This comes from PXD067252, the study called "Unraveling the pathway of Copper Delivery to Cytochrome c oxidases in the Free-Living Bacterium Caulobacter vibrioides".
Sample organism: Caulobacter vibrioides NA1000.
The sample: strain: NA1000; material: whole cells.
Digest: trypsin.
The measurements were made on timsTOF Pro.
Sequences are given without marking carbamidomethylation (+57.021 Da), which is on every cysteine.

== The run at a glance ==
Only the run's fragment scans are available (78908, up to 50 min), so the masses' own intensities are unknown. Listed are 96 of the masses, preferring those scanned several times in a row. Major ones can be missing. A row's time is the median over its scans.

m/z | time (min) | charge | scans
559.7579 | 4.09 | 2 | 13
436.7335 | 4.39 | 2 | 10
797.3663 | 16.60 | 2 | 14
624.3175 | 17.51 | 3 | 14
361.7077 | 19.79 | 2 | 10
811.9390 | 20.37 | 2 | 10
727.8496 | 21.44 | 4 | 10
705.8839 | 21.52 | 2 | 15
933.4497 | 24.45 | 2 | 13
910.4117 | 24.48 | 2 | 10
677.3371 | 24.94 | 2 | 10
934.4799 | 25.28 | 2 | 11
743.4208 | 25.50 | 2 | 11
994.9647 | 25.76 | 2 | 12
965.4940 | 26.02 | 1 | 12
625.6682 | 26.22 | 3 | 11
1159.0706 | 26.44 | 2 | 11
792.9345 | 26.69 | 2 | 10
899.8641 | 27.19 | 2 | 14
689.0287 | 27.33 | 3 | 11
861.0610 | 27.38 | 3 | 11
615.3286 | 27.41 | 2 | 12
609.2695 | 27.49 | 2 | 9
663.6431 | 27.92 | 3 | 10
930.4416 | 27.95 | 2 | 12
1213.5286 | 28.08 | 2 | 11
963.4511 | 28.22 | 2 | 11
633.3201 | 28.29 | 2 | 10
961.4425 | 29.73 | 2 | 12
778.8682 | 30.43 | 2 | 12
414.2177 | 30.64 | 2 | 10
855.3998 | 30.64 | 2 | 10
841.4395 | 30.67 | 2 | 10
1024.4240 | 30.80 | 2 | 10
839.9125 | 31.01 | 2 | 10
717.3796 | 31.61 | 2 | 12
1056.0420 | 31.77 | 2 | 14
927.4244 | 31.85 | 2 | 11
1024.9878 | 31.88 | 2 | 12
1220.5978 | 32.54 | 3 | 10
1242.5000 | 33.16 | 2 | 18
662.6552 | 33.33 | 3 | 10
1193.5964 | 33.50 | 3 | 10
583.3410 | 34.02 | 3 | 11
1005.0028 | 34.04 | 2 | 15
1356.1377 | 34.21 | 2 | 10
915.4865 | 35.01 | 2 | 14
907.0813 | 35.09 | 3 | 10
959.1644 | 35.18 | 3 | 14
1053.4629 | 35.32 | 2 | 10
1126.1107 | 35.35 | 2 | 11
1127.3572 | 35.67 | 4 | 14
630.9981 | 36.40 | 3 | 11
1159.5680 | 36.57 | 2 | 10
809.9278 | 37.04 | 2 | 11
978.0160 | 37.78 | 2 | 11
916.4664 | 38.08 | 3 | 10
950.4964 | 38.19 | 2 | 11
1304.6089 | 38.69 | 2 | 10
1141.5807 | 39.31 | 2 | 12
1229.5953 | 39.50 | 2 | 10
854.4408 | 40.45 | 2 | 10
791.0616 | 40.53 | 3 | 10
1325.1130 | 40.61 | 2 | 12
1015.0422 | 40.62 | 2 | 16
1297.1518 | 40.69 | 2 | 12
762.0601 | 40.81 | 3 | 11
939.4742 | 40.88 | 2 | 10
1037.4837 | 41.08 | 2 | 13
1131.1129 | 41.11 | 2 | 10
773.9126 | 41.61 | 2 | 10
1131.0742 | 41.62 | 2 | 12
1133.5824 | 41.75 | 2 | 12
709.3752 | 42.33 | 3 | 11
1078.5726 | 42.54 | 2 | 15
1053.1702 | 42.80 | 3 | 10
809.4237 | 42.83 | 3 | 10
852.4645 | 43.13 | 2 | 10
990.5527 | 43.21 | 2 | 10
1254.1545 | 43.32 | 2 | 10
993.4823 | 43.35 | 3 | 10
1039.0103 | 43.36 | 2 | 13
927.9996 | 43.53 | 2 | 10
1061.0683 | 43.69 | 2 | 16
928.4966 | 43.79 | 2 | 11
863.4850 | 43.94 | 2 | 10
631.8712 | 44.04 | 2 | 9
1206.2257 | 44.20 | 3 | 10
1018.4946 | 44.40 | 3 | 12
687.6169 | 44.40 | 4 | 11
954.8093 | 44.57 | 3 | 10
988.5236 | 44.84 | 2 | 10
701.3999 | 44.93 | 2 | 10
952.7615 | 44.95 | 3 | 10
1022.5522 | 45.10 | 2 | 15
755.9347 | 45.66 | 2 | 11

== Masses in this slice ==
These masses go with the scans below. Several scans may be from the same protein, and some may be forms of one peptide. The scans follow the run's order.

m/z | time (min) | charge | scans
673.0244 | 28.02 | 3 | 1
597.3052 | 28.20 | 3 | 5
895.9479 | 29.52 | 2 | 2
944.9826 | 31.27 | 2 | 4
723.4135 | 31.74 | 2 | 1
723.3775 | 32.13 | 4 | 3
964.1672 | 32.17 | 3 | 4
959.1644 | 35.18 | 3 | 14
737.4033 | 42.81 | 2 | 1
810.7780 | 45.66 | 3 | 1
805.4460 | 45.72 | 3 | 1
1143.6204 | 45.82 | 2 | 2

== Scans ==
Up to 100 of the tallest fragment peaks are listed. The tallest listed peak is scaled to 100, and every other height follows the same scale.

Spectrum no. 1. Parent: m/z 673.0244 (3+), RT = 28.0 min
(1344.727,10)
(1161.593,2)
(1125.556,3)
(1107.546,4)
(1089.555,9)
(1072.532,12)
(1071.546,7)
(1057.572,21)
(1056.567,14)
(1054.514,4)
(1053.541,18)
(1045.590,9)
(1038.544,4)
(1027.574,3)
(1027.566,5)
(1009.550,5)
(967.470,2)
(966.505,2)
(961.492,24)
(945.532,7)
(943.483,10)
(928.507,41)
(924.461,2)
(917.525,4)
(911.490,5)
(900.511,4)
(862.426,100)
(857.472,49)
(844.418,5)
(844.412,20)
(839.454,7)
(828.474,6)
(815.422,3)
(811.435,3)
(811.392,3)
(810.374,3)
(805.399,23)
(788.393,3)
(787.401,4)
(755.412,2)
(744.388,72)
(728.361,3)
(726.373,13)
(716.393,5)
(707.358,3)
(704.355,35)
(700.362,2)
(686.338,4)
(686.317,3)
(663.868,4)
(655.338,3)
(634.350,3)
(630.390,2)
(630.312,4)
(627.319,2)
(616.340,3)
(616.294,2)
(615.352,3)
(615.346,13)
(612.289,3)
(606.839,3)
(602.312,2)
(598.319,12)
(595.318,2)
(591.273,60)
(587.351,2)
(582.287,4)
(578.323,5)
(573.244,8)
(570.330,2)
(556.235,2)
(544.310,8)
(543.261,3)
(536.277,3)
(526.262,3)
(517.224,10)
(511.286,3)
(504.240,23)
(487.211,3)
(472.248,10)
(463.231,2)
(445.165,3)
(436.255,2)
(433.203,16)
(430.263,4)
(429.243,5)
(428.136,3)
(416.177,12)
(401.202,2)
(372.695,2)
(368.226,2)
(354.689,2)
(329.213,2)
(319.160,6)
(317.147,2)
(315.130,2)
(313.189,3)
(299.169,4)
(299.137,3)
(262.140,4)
Fragment matches: {"y2 +DK": 262.140, "y3 +G": 319.160, "y4 +N": 433.203, "y5 +A": 504.240, "y6 +S": 591.273, "y7 +I": 704.355, "y8 +T": 805.399, "y9 +G": 862.426, "y10 +V": 961.492, "y11 +Q": 1089.555, "b3 +KVT": 329.213, "b4 +T": 430.263, "b5 +N": 544.310, "b6 +A": 615.346, "b7 +E": 744.388, "b7^2": 372.695, "b8 +I": 857.472, "b8^2": 429.243, "b9 +A": 928.507, "b10 +Q": 1056.567, "b11^2 +V": 578.323, "b12^2 +G": 606.839, "y4-NH3": 416.177, "y5-NH3": 487.211, "y7-H2O": 686.338, "y8-H2O": 787.401, "y9-H2O": 844.418, "y10-H2O": 943.483, "y10-H2O^2": 472.248, "y11-H2O": 1071.546, "y11-NH3": 1072.532, "y11-H2O^2": 536.277, "b6-NH3": 598.319, "b6-H2O^2": 299.169, "b7-H2O": 726.373, "b8-H2O": 839.454, "b9-NH3": 911.490, "b10-H2O": 1038.544, "a6": 587.351, "a7": 716.393, "a9": 900.511, "internal TTN-H2O": 299.137, "internal IAQ": 313.189, "internal NAE": 315.130, "internal TTN": 317.147}
Best candidate: KVTTNAEIAQVGTISANGDK
Probability: 99%
Alternative assignments: nothing close
From: Chaperonin GroEL (groEL, B8H163)

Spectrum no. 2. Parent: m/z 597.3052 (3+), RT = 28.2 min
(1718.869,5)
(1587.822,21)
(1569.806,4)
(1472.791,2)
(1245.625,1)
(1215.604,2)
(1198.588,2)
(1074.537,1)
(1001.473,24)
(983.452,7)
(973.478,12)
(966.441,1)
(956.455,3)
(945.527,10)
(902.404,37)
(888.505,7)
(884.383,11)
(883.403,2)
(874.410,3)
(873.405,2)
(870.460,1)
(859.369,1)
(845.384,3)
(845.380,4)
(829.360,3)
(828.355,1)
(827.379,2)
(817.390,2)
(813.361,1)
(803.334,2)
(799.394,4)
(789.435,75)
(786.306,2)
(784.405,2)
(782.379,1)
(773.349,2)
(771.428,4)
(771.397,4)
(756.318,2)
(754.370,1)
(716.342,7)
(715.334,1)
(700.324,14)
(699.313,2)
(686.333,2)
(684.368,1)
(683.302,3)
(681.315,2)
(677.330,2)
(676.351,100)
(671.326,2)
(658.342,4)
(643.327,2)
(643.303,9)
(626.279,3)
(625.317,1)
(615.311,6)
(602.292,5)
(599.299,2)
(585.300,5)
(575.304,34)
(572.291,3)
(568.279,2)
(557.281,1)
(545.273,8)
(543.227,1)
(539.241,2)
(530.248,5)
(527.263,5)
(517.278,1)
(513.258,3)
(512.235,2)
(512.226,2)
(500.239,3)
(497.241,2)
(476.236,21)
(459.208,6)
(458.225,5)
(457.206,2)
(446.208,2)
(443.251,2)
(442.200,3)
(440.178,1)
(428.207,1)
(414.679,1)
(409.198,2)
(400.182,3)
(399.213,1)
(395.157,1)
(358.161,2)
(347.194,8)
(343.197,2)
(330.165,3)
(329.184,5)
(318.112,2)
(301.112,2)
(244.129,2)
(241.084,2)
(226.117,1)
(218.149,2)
Fragment matches: {"y2 +AK": 218.149, "y3 +E": 347.194, "y4 +E": 476.236, "y5 +V": 575.304, "y6 +T": 676.351, "y7 +I": 789.435, "y8 +V": 888.505, "y9 +G": 945.527, "y12 +GNE": 1245.625, "y14 +KV": 1472.791, "y15 +D": 1587.822, "y16 +M": 1718.869, "b3 +AMD": 318.112, "b4 +K": 446.208, "b5 +V": 545.273, "b6 +G": 602.292, "b7 +N": 716.342, "b8 +E": 845.384, "b9 +G": 902.404, "b10 +V": 1001.473, "b12 +IT": 1215.604, "y3-H2O": 329.184, "y3-NH3": 330.165, "y4-H2O": 458.225, "y4-NH3": 459.208, "y6-H2O": 658.342, "y7-H2O": 771.428, "y15-H2O": 1569.806, "b5-H2O": 527.263, "b7-NH3": 699.313, "b8-H2O": 827.379, "b8-NH3": 828.355, "b8-NH3^2": 414.679, "b12-NH3": 1198.588, "b12-H2O^2": 599.299, "a5": 517.278, "a8": 817.390, "a9": 874.410, "a10": 973.478, "internal DK": 244.129, "internal DKV": 343.197, "internal VEE": 358.161, "internal VGNE": 400.182, "internal ITVE": 443.251}
Best candidate: AMDKVGNEGVITVEEAK
Probability: 99%
Alternative assignments: nothing close
From: Chaperonin GroEL (groEL, B8H163)

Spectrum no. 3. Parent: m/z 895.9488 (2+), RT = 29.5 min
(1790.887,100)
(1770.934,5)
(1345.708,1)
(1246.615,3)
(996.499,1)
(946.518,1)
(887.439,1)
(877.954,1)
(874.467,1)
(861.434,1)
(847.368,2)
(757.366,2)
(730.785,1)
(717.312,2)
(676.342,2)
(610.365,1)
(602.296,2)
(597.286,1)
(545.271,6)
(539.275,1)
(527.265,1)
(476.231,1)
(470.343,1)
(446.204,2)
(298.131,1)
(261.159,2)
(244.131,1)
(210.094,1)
Against scan 2, this peptide measures about 0.99 Da heavier. Recurring here: scan 2's b4, b5, b6, y4 and y6. Shifted by that mass: scan 2's y12 to 1246.615.
Fragment matches: {"y4": 476.231, "y6 +TV": 676.342, "y12": 1246.615, "y13 +V": 1345.708, "b4": 446.204, "b5 +V": 545.271, "b6 +G": 602.296, "b7 +N[Deamidated]": 717.312, "b5-H2O": 527.265, "prec-NH3^2": 887.439}
Best candidate: AMDKVGN[Deamidated]EGVITVEEAK
Probability: 85%
Alternative assignments: something else 15%
From: Chaperonin GroEL (groEL, B8H163)

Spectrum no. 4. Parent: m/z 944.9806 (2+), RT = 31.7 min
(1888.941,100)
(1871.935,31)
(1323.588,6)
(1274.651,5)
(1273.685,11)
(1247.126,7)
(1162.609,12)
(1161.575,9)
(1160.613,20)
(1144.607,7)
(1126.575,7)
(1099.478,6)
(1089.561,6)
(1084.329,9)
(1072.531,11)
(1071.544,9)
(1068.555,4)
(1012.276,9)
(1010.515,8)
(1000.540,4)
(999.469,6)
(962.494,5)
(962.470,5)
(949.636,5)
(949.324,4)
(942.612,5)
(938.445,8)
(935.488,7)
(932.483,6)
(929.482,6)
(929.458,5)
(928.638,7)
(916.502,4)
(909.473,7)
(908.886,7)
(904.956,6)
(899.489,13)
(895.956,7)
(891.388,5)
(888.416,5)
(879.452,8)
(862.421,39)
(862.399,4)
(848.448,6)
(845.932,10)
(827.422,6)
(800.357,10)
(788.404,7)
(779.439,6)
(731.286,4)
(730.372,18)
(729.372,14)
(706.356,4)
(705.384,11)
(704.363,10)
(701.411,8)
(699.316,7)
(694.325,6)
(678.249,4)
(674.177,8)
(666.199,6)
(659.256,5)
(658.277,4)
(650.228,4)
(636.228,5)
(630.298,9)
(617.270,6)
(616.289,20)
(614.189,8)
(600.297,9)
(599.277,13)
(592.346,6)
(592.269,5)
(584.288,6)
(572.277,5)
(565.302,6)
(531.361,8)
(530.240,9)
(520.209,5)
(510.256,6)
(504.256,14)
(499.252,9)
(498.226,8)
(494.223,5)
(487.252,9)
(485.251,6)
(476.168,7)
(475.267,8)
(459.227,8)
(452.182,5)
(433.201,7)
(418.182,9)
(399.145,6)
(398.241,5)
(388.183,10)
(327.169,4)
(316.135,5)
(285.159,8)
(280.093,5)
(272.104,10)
Relative to scan 1, this peptide measures about 128.10 Da lighter. Shared peaks include scan 1's y4, y7, y9 and y11. Shifted by that mass: that scan's b6 to 487.252 (b5 here), b7 to 616.289 (b6 here), b8 to 729.372 (b7 here).
Fragment matches: {"y4": 433.201, "y7 +ISA": 704.363, "y9 +GT": 862.421, "y11 +QV": 1089.561, "y12 +A": 1160.613, "y13 +I": 1273.685, "b5": 487.252, "b6 +E": 616.289, "b7 +I": 729.372, "y11-H2O": 1071.544, "y11-NH3": 1072.531, "y12-NH3^2": 572.277, "b6-NH3": 599.277, "b10-NH3": 1010.515, "internal QVG": 285.159, "internal TTNA": 388.183}
Best candidate: VTTNAEIAQVGTISANGDK
Probability: 90%
Alternative assignments: nothing close
From: Chaperonin GroEL (groEL, B8H163)

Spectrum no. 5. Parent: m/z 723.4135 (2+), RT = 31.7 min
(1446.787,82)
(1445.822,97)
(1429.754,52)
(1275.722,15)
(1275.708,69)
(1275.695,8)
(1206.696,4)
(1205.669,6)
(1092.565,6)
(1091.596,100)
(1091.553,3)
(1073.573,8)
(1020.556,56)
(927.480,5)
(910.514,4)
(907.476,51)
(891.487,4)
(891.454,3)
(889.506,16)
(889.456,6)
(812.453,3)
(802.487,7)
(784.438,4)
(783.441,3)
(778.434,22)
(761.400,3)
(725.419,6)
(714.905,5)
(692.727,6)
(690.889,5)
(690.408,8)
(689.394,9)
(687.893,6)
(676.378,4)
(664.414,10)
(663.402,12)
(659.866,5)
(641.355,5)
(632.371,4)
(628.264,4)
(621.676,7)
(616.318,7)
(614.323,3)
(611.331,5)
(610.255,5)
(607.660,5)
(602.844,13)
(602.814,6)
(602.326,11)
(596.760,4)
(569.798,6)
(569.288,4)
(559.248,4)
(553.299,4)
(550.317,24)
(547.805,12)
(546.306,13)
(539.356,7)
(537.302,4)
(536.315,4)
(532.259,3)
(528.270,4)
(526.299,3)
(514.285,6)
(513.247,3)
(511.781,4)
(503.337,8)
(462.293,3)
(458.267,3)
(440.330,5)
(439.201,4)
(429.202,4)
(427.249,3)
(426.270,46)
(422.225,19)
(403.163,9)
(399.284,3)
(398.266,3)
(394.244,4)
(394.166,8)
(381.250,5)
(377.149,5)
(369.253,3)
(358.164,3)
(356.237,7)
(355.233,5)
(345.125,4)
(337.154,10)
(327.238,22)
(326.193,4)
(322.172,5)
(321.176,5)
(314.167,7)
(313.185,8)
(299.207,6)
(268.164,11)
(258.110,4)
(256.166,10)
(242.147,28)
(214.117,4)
Fragment matches: {"y3 +SSK": 321.176, "y4 +T": 422.225, "y5 +K": 550.317, "y6 +I": 663.402, "y7 +D": 778.434, "y8 +E": 907.476, "y9 +I": 1020.556, "y10 +A": 1091.596, "y10^2": 546.306, "y11^2 +I": 602.844, "y12 +A": 1275.722, "y13^2 +V": 687.893, "b3 +AVA": 242.147, "b4 +I": 355.233, "b5 +A": 426.270, "b6 +I": 539.356, "y7-NH3": 761.400, "y8-H2O": 889.456, "y10-H2O": 1073.573, "y10-H2O^2": 537.302, "b13-H2O^2": 641.355, "a4": 327.238, "prec-NH3^2": 714.905, "prec": 1445.822, "internal AIA": 256.166, "internal IED": 358.164}
Best candidate: AVAIAIEDIKTSSK
Probability: 99%
Alternative assignments: nothing close
From: Chaperonin GroEL (groEL, B8H163)
Looks chimeric with: EPQGFSLGEISKR [z=2] - b5 559.248, y5 632.371, y6 689.394, y8 889.506

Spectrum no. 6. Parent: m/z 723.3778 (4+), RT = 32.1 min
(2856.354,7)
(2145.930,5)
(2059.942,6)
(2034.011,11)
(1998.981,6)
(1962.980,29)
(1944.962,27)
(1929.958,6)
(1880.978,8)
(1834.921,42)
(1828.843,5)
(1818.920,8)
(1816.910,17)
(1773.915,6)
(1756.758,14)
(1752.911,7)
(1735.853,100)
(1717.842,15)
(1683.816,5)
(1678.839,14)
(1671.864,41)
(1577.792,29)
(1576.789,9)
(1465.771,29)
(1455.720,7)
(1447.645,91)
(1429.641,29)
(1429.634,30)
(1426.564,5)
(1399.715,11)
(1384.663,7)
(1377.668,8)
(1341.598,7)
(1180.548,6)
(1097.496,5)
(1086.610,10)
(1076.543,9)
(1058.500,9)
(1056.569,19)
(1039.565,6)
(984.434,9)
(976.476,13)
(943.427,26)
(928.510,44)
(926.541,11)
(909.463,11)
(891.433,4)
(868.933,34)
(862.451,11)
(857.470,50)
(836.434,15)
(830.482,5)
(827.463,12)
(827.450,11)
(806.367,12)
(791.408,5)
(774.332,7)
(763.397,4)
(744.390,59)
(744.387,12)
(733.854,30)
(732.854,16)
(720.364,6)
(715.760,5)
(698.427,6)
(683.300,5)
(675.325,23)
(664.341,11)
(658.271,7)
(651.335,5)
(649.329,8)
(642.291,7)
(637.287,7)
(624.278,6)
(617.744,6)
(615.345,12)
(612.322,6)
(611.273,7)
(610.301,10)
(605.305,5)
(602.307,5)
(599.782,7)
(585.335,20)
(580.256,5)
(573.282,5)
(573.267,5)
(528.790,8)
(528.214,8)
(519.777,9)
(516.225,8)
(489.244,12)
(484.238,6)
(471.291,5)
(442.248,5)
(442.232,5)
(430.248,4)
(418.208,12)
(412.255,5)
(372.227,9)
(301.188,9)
Against scan 1, this peptide measures about 873.43 Da heavier. Recurring here: that scan's b6, b7, b8, b9 and b10. Moved by the same mass: scan 1's y5 to 1377.668 (y13 here), y7 to 1577.792 (y15 here), y8 to 1678.839 (y16 here), y9 to 1735.853 (y17 here), y10 to 1834.921 (y18 here).
Fragment matches: {"y6": 664.341, "y7 +V": 763.397, "y13": 1377.668, "y14^2 +S": 732.854, "y15 +I": 1577.792, "y16 +T": 1678.839, "y17 +G": 1735.853, "y18 +V": 1834.921, "y19 +Q": 1962.980, "y20 +A": 2034.011, "b6": 615.345, "b7 +E": 744.390, "b8 +I": 857.470, "b9 +A": 928.510, "b10 +Q": 1056.569, "b10^2": 528.790, "y17-CH4SO": 1671.864, "y17-H2O": 1717.842, "y18-H2O": 1816.910, "y19-H2O": 1944.962, "b4-H2O": 412.255, "b10-H2O^2": 519.777, "internal EIAQ": 442.232}
Best candidate: KVTTNAEIAQVGTISANGDKEVGEM[Oxidation]IAK
Probability: 90%
Alternative assignments: nothing close
From: Chaperonin GroEL (groEL, B8H163)

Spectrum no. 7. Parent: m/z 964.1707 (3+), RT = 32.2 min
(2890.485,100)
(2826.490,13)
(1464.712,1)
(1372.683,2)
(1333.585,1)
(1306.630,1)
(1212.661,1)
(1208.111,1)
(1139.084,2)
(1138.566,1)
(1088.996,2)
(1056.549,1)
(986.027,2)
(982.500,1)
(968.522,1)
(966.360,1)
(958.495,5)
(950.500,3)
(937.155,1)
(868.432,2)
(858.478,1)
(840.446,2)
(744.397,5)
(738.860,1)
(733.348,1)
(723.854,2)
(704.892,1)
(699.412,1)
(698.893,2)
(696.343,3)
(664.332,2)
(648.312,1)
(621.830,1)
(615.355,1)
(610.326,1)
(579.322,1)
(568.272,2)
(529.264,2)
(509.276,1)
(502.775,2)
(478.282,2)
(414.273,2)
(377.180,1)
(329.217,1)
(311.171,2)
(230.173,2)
The same neutral mass as scan 6, at another charge and at about the same time. Shared peaks include scan 6's b6, b7, b10 and y6.
Fragment matches: {"y6": 664.332, "y12": 1306.630, "y14 +SA": 1464.712, "y17^2 +GTI": 868.432, "y22^2": 1138.566, "b3 +KVT": 329.217, "b6 +TNA": 615.355, "b7 +E": 744.397, "b10 +IAQ": 1056.549, "b12 +VG": 1212.661, "b27^2": 1372.683, "y4-CH4SO": 414.273, "y14-H2O^2": 723.854, "b8-NH3": 840.446, "b14-H2O^2": 704.892, "prec-NH3^3": 958.495, "prec": 2890.485}
Best candidate: KVTTNAEIAQVGTISANGDKEVGEM[Oxidation]IAK
Probability: 90%
Alternative assignments: nothing close
From: Chaperonin GroEL (groEL, B8H163)

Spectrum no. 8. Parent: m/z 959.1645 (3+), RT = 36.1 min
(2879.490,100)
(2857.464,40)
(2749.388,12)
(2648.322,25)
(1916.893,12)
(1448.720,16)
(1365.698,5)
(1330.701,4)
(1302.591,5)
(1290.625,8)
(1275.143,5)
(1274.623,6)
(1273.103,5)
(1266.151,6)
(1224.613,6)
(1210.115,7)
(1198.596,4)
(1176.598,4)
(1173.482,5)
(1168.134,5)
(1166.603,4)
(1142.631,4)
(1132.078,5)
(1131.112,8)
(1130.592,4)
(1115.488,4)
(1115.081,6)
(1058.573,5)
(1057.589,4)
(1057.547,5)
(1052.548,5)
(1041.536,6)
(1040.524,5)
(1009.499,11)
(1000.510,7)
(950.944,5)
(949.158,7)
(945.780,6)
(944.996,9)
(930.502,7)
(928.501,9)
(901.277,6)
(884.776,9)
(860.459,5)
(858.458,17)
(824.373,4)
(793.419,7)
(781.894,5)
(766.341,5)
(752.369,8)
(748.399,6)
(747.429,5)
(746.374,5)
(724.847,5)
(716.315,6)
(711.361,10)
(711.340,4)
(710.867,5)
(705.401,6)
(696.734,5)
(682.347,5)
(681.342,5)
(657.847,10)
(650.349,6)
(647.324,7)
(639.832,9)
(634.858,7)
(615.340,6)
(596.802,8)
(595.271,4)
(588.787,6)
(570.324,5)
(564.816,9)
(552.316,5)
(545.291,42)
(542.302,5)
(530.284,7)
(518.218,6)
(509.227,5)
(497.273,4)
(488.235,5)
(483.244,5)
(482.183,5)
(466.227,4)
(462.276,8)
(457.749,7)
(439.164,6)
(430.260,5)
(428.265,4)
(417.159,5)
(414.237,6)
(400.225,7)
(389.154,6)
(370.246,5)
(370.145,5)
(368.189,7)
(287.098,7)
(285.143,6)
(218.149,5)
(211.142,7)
Fragment matches: {"y2 +AK": 218.149, "y4 +MI": 462.276, "y11": 1176.598, "y12 +N": 1290.625, "y13^2 +A": 681.342, "y14 +S": 1448.720, "y14^2": 724.847, "y20^2": 1009.499, "y22^2 +EI": 1130.592, "y26": 2648.322, "b4": 430.260, "b5 +N[Deamidated]": 545.291, "b8 +AEI": 858.458, "b10 +AQ": 1057.547, "b13^2 +VGT": 657.847, "b16^2 +ISA": 793.419, "b20^2": 1000.510, "b25^2": 1273.103, "y27-NH3^2": 1365.698, "b2-NH3": 211.142, "b10-NH3": 1040.524, "b24-H2O^2": 1198.596, "internal NGD": 287.098, "internal TN[Deamidated]AE": 417.159, "b10-NH3 iso1": 1041.536}
Best candidate: KVTTN[Deamidated]AEIAQVGTISANGDKEVGEMIAK
Probability: 90%
Alternative assignments: nothing close
From: Chaperonin GroEL (groEL, B8H163)

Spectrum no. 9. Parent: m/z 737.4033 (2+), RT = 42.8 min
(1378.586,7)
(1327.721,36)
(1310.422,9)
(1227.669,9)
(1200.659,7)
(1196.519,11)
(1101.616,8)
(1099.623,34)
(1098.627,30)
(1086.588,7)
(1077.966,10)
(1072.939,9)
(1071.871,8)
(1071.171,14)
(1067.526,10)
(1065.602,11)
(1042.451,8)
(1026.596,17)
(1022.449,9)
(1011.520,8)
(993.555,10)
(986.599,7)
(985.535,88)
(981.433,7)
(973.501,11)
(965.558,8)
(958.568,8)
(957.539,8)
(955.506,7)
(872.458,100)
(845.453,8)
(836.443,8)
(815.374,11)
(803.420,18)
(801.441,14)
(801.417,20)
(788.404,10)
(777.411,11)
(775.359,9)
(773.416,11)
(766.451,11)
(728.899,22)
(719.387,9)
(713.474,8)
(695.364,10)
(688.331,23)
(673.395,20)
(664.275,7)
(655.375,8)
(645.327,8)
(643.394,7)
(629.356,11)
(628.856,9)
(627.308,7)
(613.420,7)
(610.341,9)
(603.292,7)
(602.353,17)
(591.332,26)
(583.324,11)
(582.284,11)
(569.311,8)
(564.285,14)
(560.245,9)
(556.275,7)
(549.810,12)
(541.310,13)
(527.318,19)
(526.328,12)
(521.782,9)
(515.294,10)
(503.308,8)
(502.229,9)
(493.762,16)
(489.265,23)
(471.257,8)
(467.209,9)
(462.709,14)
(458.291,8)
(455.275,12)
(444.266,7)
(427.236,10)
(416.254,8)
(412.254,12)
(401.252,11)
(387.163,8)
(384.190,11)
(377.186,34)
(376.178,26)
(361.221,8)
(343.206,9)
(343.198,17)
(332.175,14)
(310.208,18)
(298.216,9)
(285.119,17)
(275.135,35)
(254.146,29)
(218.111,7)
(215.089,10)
Fragment matches: {"y2 +AQ": 218.111, "y3 +G": 275.135, "y4 +T": 376.178, "y5 +L": 489.265, "y6 +I": 602.353, "y7 +A": 673.395, "b4": 444.266, "b6 +ED": 688.331, "b7 +I": 801.417, "b8 +A": 872.458, "b9 +I": 985.535, "b10 +L": 1098.627, "b10^2": 549.810, "b12^2 +TG": 628.856, "b13 +A": 1327.721, "y5-H2O": 471.257, "y7-H2O": 655.375, "b4-NH3": 427.236, "b5-NH3": 556.275, "b10-NH3^2": 541.310, "b11-H2O^2": 591.332, "a9": 957.539, "prec-NH3^2": 728.899, "internal LTGA": 343.198, "b12^2 iso1": 629.356, "b10 iso1": 1099.623}
Best candidate: KAMLEDIAILTGAQ
Probability: 99%
Alternative assignments: nothing close
From: Chaperonin GroEL (groEL, B8H163)

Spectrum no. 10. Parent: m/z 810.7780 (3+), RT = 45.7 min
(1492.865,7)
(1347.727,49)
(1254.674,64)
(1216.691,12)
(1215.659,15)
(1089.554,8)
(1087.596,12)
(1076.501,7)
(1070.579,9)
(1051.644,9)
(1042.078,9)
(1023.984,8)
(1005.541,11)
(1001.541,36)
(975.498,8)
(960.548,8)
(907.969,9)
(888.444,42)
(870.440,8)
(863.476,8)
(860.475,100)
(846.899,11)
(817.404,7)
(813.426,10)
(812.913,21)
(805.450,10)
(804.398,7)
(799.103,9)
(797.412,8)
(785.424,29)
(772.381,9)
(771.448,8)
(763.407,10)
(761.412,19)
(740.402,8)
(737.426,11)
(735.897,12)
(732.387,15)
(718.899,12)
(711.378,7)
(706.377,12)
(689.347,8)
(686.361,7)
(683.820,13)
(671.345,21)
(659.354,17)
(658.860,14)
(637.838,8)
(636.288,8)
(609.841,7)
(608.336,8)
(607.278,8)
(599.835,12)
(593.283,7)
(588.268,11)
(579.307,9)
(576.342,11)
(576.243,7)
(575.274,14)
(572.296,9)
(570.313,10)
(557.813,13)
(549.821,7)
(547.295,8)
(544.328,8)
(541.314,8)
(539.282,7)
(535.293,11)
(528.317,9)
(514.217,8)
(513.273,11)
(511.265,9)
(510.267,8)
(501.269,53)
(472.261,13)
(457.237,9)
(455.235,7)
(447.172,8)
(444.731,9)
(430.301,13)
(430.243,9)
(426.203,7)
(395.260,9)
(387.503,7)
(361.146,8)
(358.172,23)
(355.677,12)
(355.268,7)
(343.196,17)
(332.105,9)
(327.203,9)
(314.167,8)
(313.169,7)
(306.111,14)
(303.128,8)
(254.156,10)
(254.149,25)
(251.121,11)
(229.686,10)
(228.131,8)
Fragment matches: {"y4": 430.301, "y7 +SED": 761.412, "y8 +V": 860.475, "y10 +QV": 1087.596, "y13^2 +TGA": 658.860, "b7": 817.404, "b8 +A": 888.444, "b8^2": 444.731, "b9 +I": 1001.541, "b9^2": 501.269, "b10^2 +L": 557.813, "b11 +T": 1215.659, "b11^2": 608.336, "y10-NH3": 1070.579, "y10-H2O^2": 535.293, "b8-H2O": 870.440, "b12-H2O": 1254.674, "internal QVV": 327.203, "internal LTGA": 343.196, "internal TGAQ": 358.172}
Best candidate: KAM[Oxidation]LEDIAILTGAQVVSEDIGIK
Probability: 45%
Alternative assignments: KAM[Oxidation]LEDIAILTGAQVVSEDLGIK 45%
From: Chaperonin GroEL (groEL, B8H163)

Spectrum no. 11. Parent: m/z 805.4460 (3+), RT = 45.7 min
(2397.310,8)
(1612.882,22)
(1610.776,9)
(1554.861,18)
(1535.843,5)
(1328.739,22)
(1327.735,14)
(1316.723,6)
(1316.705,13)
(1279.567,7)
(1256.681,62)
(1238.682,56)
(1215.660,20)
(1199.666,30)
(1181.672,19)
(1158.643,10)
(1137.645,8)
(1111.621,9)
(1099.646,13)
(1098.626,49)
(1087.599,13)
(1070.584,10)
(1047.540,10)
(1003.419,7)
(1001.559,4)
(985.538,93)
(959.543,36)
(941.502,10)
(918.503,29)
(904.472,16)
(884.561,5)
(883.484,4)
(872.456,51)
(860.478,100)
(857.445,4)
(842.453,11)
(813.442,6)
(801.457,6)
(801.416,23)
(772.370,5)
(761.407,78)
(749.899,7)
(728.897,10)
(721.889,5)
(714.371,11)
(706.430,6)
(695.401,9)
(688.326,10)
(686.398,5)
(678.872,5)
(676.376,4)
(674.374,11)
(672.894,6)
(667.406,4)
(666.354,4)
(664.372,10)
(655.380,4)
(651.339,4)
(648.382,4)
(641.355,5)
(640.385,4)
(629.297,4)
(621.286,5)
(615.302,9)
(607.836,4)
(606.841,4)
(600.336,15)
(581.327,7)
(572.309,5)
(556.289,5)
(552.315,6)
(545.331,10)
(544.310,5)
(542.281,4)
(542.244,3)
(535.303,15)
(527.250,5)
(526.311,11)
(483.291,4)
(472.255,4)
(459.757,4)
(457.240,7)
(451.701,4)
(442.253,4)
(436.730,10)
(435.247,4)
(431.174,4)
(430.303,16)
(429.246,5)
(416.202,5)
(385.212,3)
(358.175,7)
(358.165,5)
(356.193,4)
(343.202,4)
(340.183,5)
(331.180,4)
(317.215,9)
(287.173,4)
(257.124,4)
Fragment matches: {"y3 +GIK": 317.215, "y4 +I": 430.303, "y5 +D": 545.331, "y6 +E": 674.374, "y7 +S": 761.407, "y8 +V": 860.478, "y9 +V": 959.543, "y10 +Q": 1087.599, "y10^2": 544.310, "y11 +A": 1158.643, "y12 +G": 1215.660, "y13 +T": 1316.705, "b3 +KAM": 331.180, "b6 +LED": 688.326, "b7 +I": 801.416, "b8 +A": 872.456, "b8^2": 436.730, "b9 +I": 985.538, "b10 +L": 1098.626, "b11 +T": 1199.666, "b11^2": 600.336, "b12 +G": 1256.681, "b13 +A": 1327.735, "b13^2": 664.372, "b15 +QV": 1554.861, "y8-H2O": 842.453, "y10-NH3": 1070.584, "y10-H2O^2": 535.303, "b5-NH3": 556.289, "b11-H2O": 1181.672, "b12-H2O": 1238.682, "internal GAQ": 257.124, "internal GAQV": 356.193, "internal TGAQ": 358.175, "internal VSED": 431.174, "b13 iso1": 1328.739}
Best candidate: KAMLEDIAILTGAQVVSEDIGIK
Probability: 50%
Alternative assignments: KAMLEDIAILTGAQVVSEDLGIK 50%
From: Chaperonin GroEL (groEL, B8H163)

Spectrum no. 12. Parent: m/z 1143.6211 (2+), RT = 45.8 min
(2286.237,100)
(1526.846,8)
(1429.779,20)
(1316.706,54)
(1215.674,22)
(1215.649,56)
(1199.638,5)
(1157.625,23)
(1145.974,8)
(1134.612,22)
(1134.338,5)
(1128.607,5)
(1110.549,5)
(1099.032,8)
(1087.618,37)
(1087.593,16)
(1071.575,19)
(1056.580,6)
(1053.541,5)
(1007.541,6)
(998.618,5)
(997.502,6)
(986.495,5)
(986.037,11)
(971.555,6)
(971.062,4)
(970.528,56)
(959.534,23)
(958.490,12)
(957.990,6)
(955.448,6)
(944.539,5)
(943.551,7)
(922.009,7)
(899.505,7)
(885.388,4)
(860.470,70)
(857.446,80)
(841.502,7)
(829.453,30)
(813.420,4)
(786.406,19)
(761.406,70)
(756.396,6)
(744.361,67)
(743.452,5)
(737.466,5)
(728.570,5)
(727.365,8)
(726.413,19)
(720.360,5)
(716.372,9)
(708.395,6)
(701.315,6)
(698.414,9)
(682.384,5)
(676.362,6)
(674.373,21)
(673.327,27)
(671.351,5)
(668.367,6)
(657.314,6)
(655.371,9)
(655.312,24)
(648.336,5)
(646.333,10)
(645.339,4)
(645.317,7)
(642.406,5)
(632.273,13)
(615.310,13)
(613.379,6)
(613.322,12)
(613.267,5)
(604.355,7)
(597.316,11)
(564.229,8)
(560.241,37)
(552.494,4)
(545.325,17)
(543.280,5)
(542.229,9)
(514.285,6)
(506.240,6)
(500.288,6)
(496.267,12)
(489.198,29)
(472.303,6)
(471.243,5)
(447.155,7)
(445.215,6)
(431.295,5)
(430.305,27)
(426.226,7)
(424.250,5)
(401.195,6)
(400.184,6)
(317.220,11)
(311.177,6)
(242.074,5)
Fragment matches: {"y3 +GIK": 317.220, "y4 +I": 430.305, "y5 +D": 545.325, "y6 +E": 674.373, "y7 +S": 761.406, "y8 +V": 860.470, "y9 +V": 959.534, "y10 +Q": 1087.593, "y12 +GA": 1215.649, "y13 +T": 1316.706, "y14 +L": 1429.779, "y19^2": 986.037, "b4": 445.215, "b5 +D": 560.241, "b6 +I": 673.327, "b7 +A": 744.361, "b8 +I": 857.446, "b9 +L": 970.528, "b10 +T": 1071.575, "b11 +G": 1128.607, "b12 +A": 1199.638, "b5-H2O": 542.229, "b6-H2O": 655.312, "a8": 829.453, "prec-H2O^2": 1134.612, "prec": 2286.237, "internal LEDI": 471.243}
Best candidate: AMLEDIAILTGAQVVSEDIGIK
Probability: 50%
Alternative assignments: AMLEDIAILTGAQVVSEDLGIK 50%
From: Chaperonin GroEL (groEL, B8H163)

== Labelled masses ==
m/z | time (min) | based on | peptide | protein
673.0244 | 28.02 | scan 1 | KVTTNAEIAQVGTISANGDK | groEL
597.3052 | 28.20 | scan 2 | AMDKVGNEGVITVEEAK | groEL
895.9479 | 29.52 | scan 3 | AMDKVGN[Deamidated]EGVITVEEAK | groEL
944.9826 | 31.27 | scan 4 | VTTNAEIAQVGTISANGDK | groEL
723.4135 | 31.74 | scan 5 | AVAIAIEDIKTSSK | groEL
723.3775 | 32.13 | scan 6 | KVTTNAEIAQVGTISANGDKEVGEM[Oxidation]IAK | groEL
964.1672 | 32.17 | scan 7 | KVTTNAEIAQVGTISANGDKEVGEM[Oxidation]IAK | groEL
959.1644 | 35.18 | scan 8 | KVTTN[Deamidated]AEIAQVGTISANGDKEVGEMIAK | groEL
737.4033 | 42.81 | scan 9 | KAMLEDIAILTGAQ | groEL
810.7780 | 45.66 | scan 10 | KAM[Oxidation]LEDIAILTGAQVVSEDIGIK (I or L uncertain) | groEL
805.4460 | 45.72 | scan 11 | KAMLEDIAILTGAQVVSEDIGIK (I or L uncertain) | groEL
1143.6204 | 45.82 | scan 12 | AMLEDIAILTGAQVVSEDIGIK (I or L uncertain) | groEL

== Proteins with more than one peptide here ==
- Scans 1, 2, 3, 4, 5, 6, 7, 8, 9, 10, 11 and 12: 8 peptides of Chaperonin GroEL (groEL, B8H163). These scans cover residues 123-181 and 286-308 of its 547 residues.